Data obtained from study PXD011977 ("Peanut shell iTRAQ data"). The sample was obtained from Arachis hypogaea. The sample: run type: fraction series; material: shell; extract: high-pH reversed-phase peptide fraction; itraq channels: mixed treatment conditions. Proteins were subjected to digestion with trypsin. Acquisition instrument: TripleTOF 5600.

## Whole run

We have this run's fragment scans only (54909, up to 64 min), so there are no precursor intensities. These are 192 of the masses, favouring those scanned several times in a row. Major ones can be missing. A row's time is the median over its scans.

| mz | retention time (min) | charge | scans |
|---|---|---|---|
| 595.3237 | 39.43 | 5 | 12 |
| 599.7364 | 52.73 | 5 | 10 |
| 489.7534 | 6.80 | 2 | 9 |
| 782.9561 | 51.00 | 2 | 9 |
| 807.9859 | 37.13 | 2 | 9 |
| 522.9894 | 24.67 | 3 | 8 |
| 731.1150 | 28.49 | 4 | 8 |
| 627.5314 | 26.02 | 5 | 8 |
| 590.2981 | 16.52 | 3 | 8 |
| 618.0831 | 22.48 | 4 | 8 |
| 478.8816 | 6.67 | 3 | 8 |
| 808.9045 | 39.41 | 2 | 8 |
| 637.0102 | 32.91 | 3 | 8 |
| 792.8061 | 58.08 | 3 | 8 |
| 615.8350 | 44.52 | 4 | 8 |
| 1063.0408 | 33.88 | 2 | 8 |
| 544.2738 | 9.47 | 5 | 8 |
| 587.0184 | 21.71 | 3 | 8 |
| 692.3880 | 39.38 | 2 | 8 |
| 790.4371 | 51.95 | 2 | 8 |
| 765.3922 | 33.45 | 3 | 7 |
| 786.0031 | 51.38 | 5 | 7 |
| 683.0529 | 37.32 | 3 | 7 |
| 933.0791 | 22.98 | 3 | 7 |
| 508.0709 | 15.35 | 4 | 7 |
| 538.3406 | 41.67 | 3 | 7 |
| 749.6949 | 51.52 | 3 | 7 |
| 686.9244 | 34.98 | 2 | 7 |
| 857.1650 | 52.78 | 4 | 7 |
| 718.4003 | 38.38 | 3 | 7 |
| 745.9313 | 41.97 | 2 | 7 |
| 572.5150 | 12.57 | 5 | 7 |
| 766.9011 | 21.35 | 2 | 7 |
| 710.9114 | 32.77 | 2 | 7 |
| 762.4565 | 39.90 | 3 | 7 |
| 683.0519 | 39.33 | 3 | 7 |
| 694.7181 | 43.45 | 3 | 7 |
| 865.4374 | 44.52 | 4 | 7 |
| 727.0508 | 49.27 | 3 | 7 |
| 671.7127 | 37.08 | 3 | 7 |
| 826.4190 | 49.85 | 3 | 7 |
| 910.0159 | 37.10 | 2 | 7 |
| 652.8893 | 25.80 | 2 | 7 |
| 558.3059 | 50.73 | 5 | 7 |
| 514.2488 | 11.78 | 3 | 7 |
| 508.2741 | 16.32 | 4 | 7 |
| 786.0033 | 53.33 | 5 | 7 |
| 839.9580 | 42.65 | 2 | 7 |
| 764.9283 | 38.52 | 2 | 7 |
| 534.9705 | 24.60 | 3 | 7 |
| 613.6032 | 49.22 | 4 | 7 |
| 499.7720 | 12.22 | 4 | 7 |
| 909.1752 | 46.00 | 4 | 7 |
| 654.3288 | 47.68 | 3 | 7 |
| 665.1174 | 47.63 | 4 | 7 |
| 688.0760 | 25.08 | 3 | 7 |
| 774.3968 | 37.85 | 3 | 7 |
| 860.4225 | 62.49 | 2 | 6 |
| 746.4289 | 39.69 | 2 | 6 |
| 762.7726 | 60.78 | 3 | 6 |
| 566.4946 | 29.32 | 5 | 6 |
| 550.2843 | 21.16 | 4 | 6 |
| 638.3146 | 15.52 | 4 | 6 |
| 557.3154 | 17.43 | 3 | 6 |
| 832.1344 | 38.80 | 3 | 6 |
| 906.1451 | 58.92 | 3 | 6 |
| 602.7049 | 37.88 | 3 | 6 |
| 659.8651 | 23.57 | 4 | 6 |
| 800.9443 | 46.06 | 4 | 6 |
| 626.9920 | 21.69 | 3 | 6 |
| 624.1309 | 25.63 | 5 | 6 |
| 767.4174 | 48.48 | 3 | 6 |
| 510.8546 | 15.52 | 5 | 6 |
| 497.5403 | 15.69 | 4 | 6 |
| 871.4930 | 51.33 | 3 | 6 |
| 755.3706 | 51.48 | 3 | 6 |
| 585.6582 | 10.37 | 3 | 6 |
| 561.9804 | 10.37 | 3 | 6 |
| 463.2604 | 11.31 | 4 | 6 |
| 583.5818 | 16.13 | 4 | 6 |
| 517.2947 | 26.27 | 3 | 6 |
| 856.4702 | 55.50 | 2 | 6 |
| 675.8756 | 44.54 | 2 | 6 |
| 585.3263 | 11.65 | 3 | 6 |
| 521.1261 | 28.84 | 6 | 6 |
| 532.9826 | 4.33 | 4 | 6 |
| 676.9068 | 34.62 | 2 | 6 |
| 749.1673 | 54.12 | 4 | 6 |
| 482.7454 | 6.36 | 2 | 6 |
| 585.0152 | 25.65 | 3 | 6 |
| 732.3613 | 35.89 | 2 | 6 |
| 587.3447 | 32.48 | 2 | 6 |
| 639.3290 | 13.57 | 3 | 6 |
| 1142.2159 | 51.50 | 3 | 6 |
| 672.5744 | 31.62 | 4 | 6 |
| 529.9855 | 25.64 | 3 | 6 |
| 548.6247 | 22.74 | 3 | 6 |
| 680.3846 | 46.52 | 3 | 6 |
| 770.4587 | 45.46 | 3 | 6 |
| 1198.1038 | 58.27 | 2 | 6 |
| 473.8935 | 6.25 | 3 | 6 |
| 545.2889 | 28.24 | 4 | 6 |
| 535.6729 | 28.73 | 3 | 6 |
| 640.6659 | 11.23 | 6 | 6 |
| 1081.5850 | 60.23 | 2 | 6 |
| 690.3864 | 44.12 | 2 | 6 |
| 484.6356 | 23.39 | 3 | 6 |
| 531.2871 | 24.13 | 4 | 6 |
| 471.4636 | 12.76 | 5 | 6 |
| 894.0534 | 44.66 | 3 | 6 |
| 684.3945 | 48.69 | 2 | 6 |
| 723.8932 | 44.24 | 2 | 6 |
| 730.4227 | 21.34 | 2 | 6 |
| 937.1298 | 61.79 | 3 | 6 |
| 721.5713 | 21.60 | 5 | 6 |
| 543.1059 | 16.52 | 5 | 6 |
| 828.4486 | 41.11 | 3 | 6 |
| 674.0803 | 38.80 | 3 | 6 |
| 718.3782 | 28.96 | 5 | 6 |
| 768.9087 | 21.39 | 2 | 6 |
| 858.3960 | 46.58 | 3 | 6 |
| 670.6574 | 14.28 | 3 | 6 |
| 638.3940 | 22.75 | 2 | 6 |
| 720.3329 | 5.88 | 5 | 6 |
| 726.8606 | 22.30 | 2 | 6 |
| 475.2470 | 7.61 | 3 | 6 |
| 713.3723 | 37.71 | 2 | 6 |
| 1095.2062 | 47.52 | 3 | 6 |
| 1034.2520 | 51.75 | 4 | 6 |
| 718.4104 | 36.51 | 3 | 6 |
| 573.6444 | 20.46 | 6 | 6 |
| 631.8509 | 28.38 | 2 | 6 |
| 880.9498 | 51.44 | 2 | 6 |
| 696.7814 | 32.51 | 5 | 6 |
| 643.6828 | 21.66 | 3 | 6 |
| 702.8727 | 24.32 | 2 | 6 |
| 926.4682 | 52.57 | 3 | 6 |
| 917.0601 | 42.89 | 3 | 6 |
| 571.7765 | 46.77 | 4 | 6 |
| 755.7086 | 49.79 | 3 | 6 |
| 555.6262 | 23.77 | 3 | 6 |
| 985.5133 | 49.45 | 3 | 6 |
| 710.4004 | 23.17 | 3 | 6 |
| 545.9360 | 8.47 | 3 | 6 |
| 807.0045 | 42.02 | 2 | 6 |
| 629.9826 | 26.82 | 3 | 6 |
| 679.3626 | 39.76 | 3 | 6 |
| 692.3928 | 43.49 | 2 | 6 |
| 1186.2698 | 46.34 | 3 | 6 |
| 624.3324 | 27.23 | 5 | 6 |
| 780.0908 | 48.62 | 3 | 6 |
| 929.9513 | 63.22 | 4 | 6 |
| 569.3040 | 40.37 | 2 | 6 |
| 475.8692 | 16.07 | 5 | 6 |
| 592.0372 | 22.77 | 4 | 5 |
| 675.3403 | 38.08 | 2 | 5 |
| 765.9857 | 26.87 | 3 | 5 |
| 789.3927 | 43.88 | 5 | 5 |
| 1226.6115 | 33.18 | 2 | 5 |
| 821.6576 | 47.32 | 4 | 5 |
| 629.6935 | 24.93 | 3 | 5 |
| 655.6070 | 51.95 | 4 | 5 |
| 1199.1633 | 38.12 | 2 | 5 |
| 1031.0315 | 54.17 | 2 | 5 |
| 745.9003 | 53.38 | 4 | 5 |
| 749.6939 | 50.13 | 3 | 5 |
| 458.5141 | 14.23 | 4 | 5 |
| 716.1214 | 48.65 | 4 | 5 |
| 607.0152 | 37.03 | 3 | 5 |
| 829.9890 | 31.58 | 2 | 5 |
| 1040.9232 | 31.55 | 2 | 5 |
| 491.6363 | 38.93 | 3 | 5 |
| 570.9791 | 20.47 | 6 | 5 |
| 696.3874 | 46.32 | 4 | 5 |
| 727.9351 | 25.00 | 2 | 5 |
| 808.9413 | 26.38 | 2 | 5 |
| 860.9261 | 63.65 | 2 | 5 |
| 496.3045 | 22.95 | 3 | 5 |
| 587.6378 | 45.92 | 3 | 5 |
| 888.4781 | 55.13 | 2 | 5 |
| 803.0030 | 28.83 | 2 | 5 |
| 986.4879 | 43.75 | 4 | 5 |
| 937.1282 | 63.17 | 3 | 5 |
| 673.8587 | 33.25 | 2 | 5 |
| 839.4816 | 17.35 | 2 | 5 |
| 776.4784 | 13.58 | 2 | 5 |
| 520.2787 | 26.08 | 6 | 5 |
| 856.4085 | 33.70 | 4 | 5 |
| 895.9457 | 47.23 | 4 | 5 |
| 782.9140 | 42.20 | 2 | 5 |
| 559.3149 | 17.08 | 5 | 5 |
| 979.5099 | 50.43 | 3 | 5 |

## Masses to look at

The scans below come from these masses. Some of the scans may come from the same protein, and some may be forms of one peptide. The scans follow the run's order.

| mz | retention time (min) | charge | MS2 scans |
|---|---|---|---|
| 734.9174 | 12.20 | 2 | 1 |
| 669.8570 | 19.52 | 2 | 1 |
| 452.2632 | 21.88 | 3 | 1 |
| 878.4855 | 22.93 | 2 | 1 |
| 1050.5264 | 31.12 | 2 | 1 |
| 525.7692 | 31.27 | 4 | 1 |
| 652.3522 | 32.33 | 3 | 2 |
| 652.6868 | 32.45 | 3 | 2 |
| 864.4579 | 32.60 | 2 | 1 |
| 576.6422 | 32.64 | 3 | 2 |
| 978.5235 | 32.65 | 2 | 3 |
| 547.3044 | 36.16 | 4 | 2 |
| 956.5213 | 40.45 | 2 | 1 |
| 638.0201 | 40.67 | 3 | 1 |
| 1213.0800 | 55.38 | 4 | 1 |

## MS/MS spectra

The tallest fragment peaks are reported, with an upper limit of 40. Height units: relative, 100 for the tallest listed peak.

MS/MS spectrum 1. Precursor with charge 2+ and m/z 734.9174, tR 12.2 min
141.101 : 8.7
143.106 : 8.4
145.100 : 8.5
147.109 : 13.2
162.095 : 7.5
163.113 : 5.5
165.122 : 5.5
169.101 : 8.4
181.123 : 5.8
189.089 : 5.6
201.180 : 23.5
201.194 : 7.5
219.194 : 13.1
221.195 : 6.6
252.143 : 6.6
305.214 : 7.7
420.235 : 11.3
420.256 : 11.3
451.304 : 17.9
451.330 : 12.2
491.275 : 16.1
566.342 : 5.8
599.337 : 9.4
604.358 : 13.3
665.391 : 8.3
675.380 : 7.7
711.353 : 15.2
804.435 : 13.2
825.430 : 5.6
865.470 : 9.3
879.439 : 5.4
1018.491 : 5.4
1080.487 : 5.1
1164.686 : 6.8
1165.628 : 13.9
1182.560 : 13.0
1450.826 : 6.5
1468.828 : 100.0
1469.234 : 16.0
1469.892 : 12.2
Proposed peptide: (+304.21)-DALAEVDK(+304.21) (good)
Peak identities:
mz,ion
420.235,b1
491.275,b2
566.342,y2
604.358,b3
804.435,b5
1468.828,precursor

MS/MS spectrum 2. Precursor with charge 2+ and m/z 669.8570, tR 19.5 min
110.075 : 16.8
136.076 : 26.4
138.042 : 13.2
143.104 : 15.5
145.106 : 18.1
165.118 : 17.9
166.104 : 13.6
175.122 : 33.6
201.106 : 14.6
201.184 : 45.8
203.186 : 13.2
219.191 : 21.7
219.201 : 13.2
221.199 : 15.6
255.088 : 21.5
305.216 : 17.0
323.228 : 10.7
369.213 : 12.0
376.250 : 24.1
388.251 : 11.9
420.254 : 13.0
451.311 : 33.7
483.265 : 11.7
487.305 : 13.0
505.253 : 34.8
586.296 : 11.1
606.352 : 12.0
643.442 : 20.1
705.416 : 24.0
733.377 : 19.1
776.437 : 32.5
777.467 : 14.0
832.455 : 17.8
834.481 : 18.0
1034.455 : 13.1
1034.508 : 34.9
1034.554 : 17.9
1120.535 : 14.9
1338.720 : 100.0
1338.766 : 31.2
Proposed peptide: (+304.21)-AMVLDMQAR (firm)
Peak identities:
mz,ion
175.122,y1
305.216,cleaved tag
376.250,b1
505.253,y4
606.352,b3
733.377,y6
832.455,y7
834.481,b5
1338.720,precursor

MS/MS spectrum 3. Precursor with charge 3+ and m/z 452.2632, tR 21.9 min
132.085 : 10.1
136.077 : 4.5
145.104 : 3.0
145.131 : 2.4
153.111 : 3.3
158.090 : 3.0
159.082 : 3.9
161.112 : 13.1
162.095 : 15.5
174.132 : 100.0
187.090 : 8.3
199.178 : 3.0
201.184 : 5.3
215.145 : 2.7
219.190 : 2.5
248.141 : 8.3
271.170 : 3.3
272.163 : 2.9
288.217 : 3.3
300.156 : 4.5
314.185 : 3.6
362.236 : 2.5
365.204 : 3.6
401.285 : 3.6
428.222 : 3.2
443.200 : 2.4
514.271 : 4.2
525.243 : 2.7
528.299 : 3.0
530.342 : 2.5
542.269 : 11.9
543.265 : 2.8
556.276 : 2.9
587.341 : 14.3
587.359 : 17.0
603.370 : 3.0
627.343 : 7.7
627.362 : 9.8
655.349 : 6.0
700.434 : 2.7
Proposed peptide: VGRDNLIGEIIR (fair)
Peak identities:
mz,ion
158.090,y1-17
401.285,y3
428.222,b4
514.271,a5
525.243,b5-17
542.269,b5
587.359,y5
655.349,b6
700.434,y6

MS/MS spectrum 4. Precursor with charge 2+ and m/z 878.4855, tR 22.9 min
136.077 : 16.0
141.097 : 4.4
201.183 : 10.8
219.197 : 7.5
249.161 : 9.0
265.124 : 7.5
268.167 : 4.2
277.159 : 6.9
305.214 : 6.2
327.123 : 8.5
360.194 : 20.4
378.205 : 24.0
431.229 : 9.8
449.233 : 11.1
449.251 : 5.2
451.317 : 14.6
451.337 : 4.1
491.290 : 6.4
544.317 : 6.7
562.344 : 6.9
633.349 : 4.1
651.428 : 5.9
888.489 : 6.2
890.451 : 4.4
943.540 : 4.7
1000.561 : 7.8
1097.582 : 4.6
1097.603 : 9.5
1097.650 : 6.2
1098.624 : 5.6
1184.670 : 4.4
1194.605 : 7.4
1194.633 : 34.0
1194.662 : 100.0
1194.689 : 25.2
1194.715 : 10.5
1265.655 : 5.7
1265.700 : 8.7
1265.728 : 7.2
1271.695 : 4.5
Proposed peptide: ITYIAPPGEYSLK(+304.21) (firm)
Peak identities:
mz,ion
136.077,immonium Y
305.214,cleaved tag
360.194,b3-18
378.205,b3
451.317,y1
491.290,b4
544.317,b5-18
633.349,y9^2
651.428,y3
943.540,y5
1000.561,y6
1097.603,y7
1194.662,y8
1265.700,y9

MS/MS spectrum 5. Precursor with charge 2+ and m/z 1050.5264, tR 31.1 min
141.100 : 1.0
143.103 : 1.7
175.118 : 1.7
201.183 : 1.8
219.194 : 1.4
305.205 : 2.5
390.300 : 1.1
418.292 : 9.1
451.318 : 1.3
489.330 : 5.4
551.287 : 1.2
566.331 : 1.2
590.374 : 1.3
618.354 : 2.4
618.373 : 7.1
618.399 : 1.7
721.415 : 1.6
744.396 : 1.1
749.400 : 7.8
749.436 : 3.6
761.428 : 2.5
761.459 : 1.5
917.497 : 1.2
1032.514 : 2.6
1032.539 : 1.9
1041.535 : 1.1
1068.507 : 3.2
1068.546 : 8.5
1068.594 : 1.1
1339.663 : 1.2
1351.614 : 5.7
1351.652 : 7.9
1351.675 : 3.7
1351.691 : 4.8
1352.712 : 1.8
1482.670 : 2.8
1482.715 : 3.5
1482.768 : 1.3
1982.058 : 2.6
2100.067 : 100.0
Proposed peptide: (+304.21)-LAEMPADSGYPAYLAAR (firm)
Peak identities:
mz,ion
175.118,y1
390.300,a1
418.292,b1
489.330,b2
590.374,a3
618.373,b3
744.396,y7-17
761.428,y7
917.497,b6
1032.539,b7
1041.535,precursor-18^2
1068.546,y10
1339.663,b10
1351.675,y13
1482.715,y14
2100.067,precursor

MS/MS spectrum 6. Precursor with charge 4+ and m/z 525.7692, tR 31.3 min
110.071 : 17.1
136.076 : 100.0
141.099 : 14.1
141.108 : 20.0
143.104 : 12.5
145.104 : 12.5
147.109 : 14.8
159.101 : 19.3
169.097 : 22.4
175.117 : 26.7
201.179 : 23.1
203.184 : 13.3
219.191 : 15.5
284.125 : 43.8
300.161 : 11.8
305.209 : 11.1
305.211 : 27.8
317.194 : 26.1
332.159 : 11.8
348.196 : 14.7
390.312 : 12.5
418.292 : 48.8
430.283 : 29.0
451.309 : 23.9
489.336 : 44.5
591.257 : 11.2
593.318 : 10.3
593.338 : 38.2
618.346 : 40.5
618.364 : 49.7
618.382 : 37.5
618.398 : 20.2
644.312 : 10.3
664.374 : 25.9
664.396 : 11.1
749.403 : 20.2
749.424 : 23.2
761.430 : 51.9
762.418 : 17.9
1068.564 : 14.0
The same neutral mass as scan 5, in a different charge state and at about the same time. The peaks in common include that scan's b1, b2, b3, y1, y7 and y10.
Proposed peptide: (+304.21)-LAEMPADSGYPAYLAAR (firm)
Peak identities:
mz,ion
136.076,immonium Y
159.101,y3^2
169.097,int. PA
175.117,y1
284.125,int. PAD
300.161,y3-17
305.211,cleaved tag
317.194,y3
332.159,int. YPA
348.196,int. AYL
418.292,b1
430.283,y4
489.336,b2
593.338,y5
618.382,b3
664.374,y6
749.424,b4
761.430,y7
1068.564,y10

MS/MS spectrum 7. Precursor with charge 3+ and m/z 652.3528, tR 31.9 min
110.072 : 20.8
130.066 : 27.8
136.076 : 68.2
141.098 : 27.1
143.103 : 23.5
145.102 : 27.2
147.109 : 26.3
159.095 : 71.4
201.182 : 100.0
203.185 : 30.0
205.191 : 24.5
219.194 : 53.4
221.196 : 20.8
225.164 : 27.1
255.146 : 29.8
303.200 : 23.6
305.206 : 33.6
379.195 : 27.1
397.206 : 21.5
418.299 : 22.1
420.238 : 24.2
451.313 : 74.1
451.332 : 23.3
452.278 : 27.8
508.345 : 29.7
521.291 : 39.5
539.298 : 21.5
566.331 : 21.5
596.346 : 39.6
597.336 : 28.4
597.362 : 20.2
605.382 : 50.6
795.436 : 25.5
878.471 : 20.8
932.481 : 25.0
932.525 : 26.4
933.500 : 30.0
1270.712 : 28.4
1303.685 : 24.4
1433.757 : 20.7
Proposed peptide: (+304.21)-FSIPEWANTPGK(+304.21) (good)
Peak identities:
mz,ion
303.200,y3^2
451.313,y1
452.278,b1
508.345,y2
521.291,b2-18
539.298,y7^2
605.382,y3
878.471,b5
1303.685,y9

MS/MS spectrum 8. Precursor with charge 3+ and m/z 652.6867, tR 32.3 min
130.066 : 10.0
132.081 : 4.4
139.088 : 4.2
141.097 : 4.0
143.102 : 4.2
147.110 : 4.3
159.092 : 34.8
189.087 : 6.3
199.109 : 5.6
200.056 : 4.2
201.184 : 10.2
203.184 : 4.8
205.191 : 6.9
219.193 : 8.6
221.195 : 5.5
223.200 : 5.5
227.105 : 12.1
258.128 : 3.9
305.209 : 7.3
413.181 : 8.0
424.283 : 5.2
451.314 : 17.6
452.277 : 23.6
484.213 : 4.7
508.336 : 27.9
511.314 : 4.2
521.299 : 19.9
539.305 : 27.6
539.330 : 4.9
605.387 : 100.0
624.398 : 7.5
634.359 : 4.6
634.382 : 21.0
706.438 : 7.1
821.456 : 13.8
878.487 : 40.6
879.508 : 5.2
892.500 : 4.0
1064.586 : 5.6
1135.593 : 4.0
Relative to scan 7, this peptide measures about 1.00 Da heavier. Recurring here: scan 7's b1, b5, y1, y2 and y3.
Proposed peptide: (+304.21)-FSIPEWAN(+0.98)TPGK(+304.21) (firm)
Peak identities:
mz,ion
159.092,immonium W
305.209,cleaved tag
413.181,int. PEW
424.283,a1
451.314,y1
452.277,b1
484.213,int. PEWA
508.336,y2
511.314,a2
521.299,b2-18
539.305,b2
605.387,y3
624.398,a3
634.382,b3-18
706.438,y4
821.456,y5
878.487,b5
892.500,y6
1064.586,b6
1135.593,b7

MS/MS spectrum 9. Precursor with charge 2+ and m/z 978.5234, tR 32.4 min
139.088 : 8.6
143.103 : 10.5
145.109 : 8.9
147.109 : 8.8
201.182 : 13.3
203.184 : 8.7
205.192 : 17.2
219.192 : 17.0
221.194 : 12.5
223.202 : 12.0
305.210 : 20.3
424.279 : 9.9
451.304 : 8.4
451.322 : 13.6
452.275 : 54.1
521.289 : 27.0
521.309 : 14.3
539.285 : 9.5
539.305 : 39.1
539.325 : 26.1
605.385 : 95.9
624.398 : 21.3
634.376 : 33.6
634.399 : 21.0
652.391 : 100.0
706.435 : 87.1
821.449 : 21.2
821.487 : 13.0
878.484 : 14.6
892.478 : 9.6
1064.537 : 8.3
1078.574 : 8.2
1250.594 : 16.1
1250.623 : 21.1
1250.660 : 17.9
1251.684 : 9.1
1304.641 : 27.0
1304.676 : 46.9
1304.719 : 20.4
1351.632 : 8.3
Same neutral mass as scan 8, in a different charge state and at about the same time. The peaks in common include scan 8's b1, b2, b5, y3, y4 and y5.
Proposed peptide: (+304.21)-FSIPEWAN(+0.98)TPGK(+304.21) (firm)
Peak identities:
mz,ion
305.210,cleaved tag
424.279,a1
452.275,b1
521.289,b2-18
539.305,b2
605.385,y3
624.398,a3
634.376,b3-18
652.391,b3
706.435,y4
821.449,y5
878.484,b5
1078.574,y7
1250.623,b8
1304.676,y9

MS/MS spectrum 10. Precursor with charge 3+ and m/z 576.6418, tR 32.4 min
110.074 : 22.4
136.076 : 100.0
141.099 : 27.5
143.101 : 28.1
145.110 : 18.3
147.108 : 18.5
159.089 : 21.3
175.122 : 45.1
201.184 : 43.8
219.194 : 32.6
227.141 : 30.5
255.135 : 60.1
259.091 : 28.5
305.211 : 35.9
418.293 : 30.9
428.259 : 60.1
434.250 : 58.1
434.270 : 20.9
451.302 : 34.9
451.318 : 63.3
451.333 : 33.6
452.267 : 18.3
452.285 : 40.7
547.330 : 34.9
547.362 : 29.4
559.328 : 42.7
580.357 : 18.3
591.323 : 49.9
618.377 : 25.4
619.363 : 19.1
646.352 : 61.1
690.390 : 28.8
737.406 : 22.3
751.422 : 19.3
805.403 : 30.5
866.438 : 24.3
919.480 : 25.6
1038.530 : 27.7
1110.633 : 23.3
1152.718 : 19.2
Proposed peptide: (+304.21)-FLGN(+0.98)SVDVYPVGR (good)
Peak identities:
mz,ion
136.076,immonium Y
175.122,y1
305.211,cleaved tag
428.259,y4
452.285,b1
547.362,b2-18
591.323,y5
690.390,y6
737.406,b4
1038.530,b7

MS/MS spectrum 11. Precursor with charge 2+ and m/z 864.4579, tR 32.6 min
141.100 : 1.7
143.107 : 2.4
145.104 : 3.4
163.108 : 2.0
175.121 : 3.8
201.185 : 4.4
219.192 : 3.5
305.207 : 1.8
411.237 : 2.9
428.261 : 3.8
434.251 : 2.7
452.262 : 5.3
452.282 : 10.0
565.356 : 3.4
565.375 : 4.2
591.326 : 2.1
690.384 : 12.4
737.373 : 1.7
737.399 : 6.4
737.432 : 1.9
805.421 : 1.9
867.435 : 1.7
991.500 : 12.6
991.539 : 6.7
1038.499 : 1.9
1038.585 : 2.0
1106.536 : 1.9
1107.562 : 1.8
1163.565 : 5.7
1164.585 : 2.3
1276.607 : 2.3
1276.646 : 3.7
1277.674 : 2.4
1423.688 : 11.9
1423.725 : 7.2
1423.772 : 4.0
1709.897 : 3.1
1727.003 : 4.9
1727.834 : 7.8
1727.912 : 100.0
Same neutral mass as scan 10, at another charge and at about the same time. The peaks in common include scan 10's b1, b4, y1, y4, y5 and y6.
Proposed peptide: (+304.21)-FLGN(+0.98)SVDVYPVGR (firm)
Peak identities:
mz,ion
175.121,y1
411.237,y4-17
428.261,y4
452.282,b1
565.356,b2
591.326,y5
690.384,y6
737.399,b4
805.421,y7
991.539,y9
1106.536,y10
1163.565,y11
1276.646,y12
1727.912,precursor

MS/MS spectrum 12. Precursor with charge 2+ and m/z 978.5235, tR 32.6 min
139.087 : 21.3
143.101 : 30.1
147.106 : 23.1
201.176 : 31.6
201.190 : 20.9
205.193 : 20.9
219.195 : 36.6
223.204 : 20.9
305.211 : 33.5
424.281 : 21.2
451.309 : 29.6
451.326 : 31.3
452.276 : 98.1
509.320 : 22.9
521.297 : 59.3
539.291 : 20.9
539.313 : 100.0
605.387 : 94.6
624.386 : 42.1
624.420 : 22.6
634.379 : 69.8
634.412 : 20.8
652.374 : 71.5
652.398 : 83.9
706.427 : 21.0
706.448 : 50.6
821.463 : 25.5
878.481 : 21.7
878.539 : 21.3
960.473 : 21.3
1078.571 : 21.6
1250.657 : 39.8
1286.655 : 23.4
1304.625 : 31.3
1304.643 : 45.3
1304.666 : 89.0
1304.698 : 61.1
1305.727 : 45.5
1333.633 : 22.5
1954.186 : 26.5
Same precursor as scan 9 and at about the same time. Shared peaks include that scan's b2, b3, b5, y3, y4, y5, y7 and y9.
Proposed peptide: (+304.21)-FSIPEWAN(+0.98)TPGK(+304.21) (firm)
Peak identities:
mz,ion
305.211,cleaved tag
424.281,a1
451.326,y1
452.276,b1
521.297,b2-18
539.313,b2
605.387,y3
634.379,b3-18
652.398,b3
706.448,y4
821.463,y5
878.481,b5
1078.571,y7
1250.657,b8
1286.655,y9-18
1304.666,y9

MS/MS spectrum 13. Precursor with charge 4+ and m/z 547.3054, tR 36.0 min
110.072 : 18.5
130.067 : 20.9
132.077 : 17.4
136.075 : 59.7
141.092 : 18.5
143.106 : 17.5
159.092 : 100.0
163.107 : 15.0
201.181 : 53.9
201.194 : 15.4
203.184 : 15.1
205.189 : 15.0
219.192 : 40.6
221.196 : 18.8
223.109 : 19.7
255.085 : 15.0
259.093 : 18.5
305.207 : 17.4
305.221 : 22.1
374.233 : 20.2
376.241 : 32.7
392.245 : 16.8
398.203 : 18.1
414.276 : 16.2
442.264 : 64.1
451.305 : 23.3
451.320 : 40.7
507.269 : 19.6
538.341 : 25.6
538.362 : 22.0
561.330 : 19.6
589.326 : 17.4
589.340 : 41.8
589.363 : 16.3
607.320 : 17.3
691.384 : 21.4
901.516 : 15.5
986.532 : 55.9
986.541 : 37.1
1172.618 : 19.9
Proposed peptide: (+304.21)-HFPSVNWLISYSK(+304.21) (firm)
Peak identities:
mz,ion
110.072,immonium H
136.075,immonium Y
159.092,immonium W
398.203,int. PSVN
414.276,a1
442.264,b1
451.320,y1
538.341,y2
589.340,b2
691.384,b9-17^2
901.516,y5
986.532,b6
1172.618,b7

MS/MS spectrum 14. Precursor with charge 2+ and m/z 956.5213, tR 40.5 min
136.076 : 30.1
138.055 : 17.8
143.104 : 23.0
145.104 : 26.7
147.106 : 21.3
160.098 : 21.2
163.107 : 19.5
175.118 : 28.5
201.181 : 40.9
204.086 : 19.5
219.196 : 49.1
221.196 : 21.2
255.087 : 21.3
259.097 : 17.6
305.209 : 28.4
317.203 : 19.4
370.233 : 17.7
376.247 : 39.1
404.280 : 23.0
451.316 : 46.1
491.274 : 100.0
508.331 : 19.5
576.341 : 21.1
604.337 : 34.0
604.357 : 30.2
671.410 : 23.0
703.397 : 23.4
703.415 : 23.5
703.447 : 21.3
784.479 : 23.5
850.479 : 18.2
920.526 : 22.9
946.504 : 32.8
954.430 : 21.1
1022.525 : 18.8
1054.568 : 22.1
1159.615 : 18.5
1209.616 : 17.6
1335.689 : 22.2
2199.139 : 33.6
Proposed peptide: (+304.21)-ADIVFYDIYGK(+304.21) (firm)
Peak identities:
mz,ion
136.076,immonium Y
305.209,cleaved tag
376.247,b1
451.316,y1
491.274,b2
508.331,y2
604.357,b3
703.415,b4
784.479,y4

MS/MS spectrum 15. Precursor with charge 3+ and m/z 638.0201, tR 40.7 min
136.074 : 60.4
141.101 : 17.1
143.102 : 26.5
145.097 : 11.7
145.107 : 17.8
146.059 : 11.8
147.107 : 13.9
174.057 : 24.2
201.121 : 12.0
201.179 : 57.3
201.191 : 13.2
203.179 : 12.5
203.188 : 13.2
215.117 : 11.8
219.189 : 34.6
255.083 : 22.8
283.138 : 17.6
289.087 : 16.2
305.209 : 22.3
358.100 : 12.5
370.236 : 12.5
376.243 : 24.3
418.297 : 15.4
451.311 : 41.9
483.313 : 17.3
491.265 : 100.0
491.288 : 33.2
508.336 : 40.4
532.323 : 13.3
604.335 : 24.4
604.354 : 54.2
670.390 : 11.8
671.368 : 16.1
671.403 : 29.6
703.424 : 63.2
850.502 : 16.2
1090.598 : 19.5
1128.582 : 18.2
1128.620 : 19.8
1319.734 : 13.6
The same neutral mass as scan 14, at another charge and at about the same time. The peaks in common include scan 14's b1, b2, b3, b4, y1 and y2.
Proposed peptide: (+304.21)-ADIVFYDIYGK(+304.21) (firm)
Peak identities:
mz,ion
136.074,immonium Y
305.209,cleaved tag
376.243,b1
451.311,y1
491.265,b2
508.336,y2
604.354,b3
671.403,y3
703.424,b4
850.502,b5
1128.582,b7

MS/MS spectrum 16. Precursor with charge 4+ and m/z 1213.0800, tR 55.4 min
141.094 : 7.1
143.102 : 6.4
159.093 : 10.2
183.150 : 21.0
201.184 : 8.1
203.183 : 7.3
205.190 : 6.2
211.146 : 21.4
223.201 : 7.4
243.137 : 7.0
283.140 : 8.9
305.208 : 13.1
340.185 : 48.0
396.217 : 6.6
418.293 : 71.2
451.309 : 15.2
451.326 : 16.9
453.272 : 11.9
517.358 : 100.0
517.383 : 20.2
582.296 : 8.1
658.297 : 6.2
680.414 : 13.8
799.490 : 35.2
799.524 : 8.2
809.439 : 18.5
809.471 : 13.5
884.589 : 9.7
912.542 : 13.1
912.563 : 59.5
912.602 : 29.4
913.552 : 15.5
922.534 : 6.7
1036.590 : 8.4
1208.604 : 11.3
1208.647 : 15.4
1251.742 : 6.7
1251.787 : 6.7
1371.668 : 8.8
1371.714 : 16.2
Proposed peptide: (+304.21)-IVPQGIPLEIEFSDENPLEC(+57.02)ASSSEWM(+15.99)VYGDNIETQK(+304.21) (good)
Peak identities:
mz,ion
159.093,immonium W
305.208,cleaved tag
340.185,int. PLE
396.217,int. PQGI
418.293,b1
451.326,y1
453.272,y5-17^2
517.358,b2
680.414,y3
799.490,b5
809.471,y4
912.563,b6
922.534,y5
1036.590,y6
1208.604,precursor-18^4
1208.647,y8
1251.742,b9
1371.714,y9

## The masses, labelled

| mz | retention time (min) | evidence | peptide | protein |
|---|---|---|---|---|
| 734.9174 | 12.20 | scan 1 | (+304.21)-DALAEVDK(+304.21) | V-type proton ATPase catalytic subunit A (A0A445DLJ6) |
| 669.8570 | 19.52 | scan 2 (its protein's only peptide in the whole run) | (+304.21)-AMVLDMQAR | Mediator of RNA polymerase II transcription subunit 16 (A0A444ZWK0) (rests on one peptide) |
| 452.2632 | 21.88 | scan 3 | VGRDNLIGEIIR (uncertain) | V-type proton ATPase catalytic subunit A (A0A445DLJ6), if the peptide is right |
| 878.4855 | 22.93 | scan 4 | ITYIAPPGEYSLK(+304.21) | V-type proton ATPase catalytic subunit A (A0A445DLJ6) |
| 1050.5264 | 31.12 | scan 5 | (+304.21)-LAEMPADSGYPAYLAAR | V-type proton ATPase catalytic subunit A (A0A445DLJ6) |
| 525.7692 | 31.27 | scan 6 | (+304.21)-LAEMPADSGYPAYLAAR | V-type proton ATPase catalytic subunit A (A0A445DLJ6) |
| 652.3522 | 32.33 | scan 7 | (+304.21)-FSIPEWANTPGK(+304.21) | Uncharacterized protein (A0A445D4D6) |
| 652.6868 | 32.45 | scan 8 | (+304.21)-FSIPEWAN(+0.98)TPGK(+304.21) | Uncharacterized protein (A0A445D4D6) |
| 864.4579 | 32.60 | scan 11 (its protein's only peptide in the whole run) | (+304.21)-FLGN(+0.98)SVDVYPVGR | Oxysterol-binding protein (A0A445A9I3) (rests on one peptide) |
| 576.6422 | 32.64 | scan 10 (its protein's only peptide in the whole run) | (+304.21)-FLGN(+0.98)SVDVYPVGR | Oxysterol-binding protein (A0A445A9I3) (rests on one peptide) |
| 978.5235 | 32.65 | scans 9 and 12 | (+304.21)-FSIPEWAN(+0.98)TPGK(+304.21) | Uncharacterized protein (A0A445D4D6) |
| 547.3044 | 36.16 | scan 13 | (+304.21)-HFPSVNWLISYSK(+304.21) | V-type proton ATPase catalytic subunit A (A0A445DLJ6) |
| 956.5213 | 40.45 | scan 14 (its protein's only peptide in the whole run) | (+304.21)-ADIVFYDIYGK(+304.21) | Purple acid phosphatase (A0A444ZSJ4) (rests on one peptide) |
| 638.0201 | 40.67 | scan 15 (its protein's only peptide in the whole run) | (+304.21)-ADIVFYDIYGK(+304.21) | Purple acid phosphatase (A0A444ZSJ4) (rests on one peptide) |
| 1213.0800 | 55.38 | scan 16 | (+304.21)-IVPQGIPLEIEFSDENPLEC(+57.02)ASSSEWM(+15.99)VYGDNIETQK(+304.21) | Uncharacterized protein (A0A445D4D6) |

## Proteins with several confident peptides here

- Scans 1, 4, 5, 6 and 13: 4 peptides of V-type proton ATPase catalytic subunit A (Ahy_A04g021649, A0A445DLJ6). These scans cover residues 262-274, 452-468, 531-543 and 586-593 of its 707 residues. Scan 3 may belong here too.
- Scans 7, 8, 9, 12 and 16: 2 peptides of Uncharacterized protein (Ahy_A05g023778, A0A445D4D6). These scans cover residues 91-139 of its 231 residues.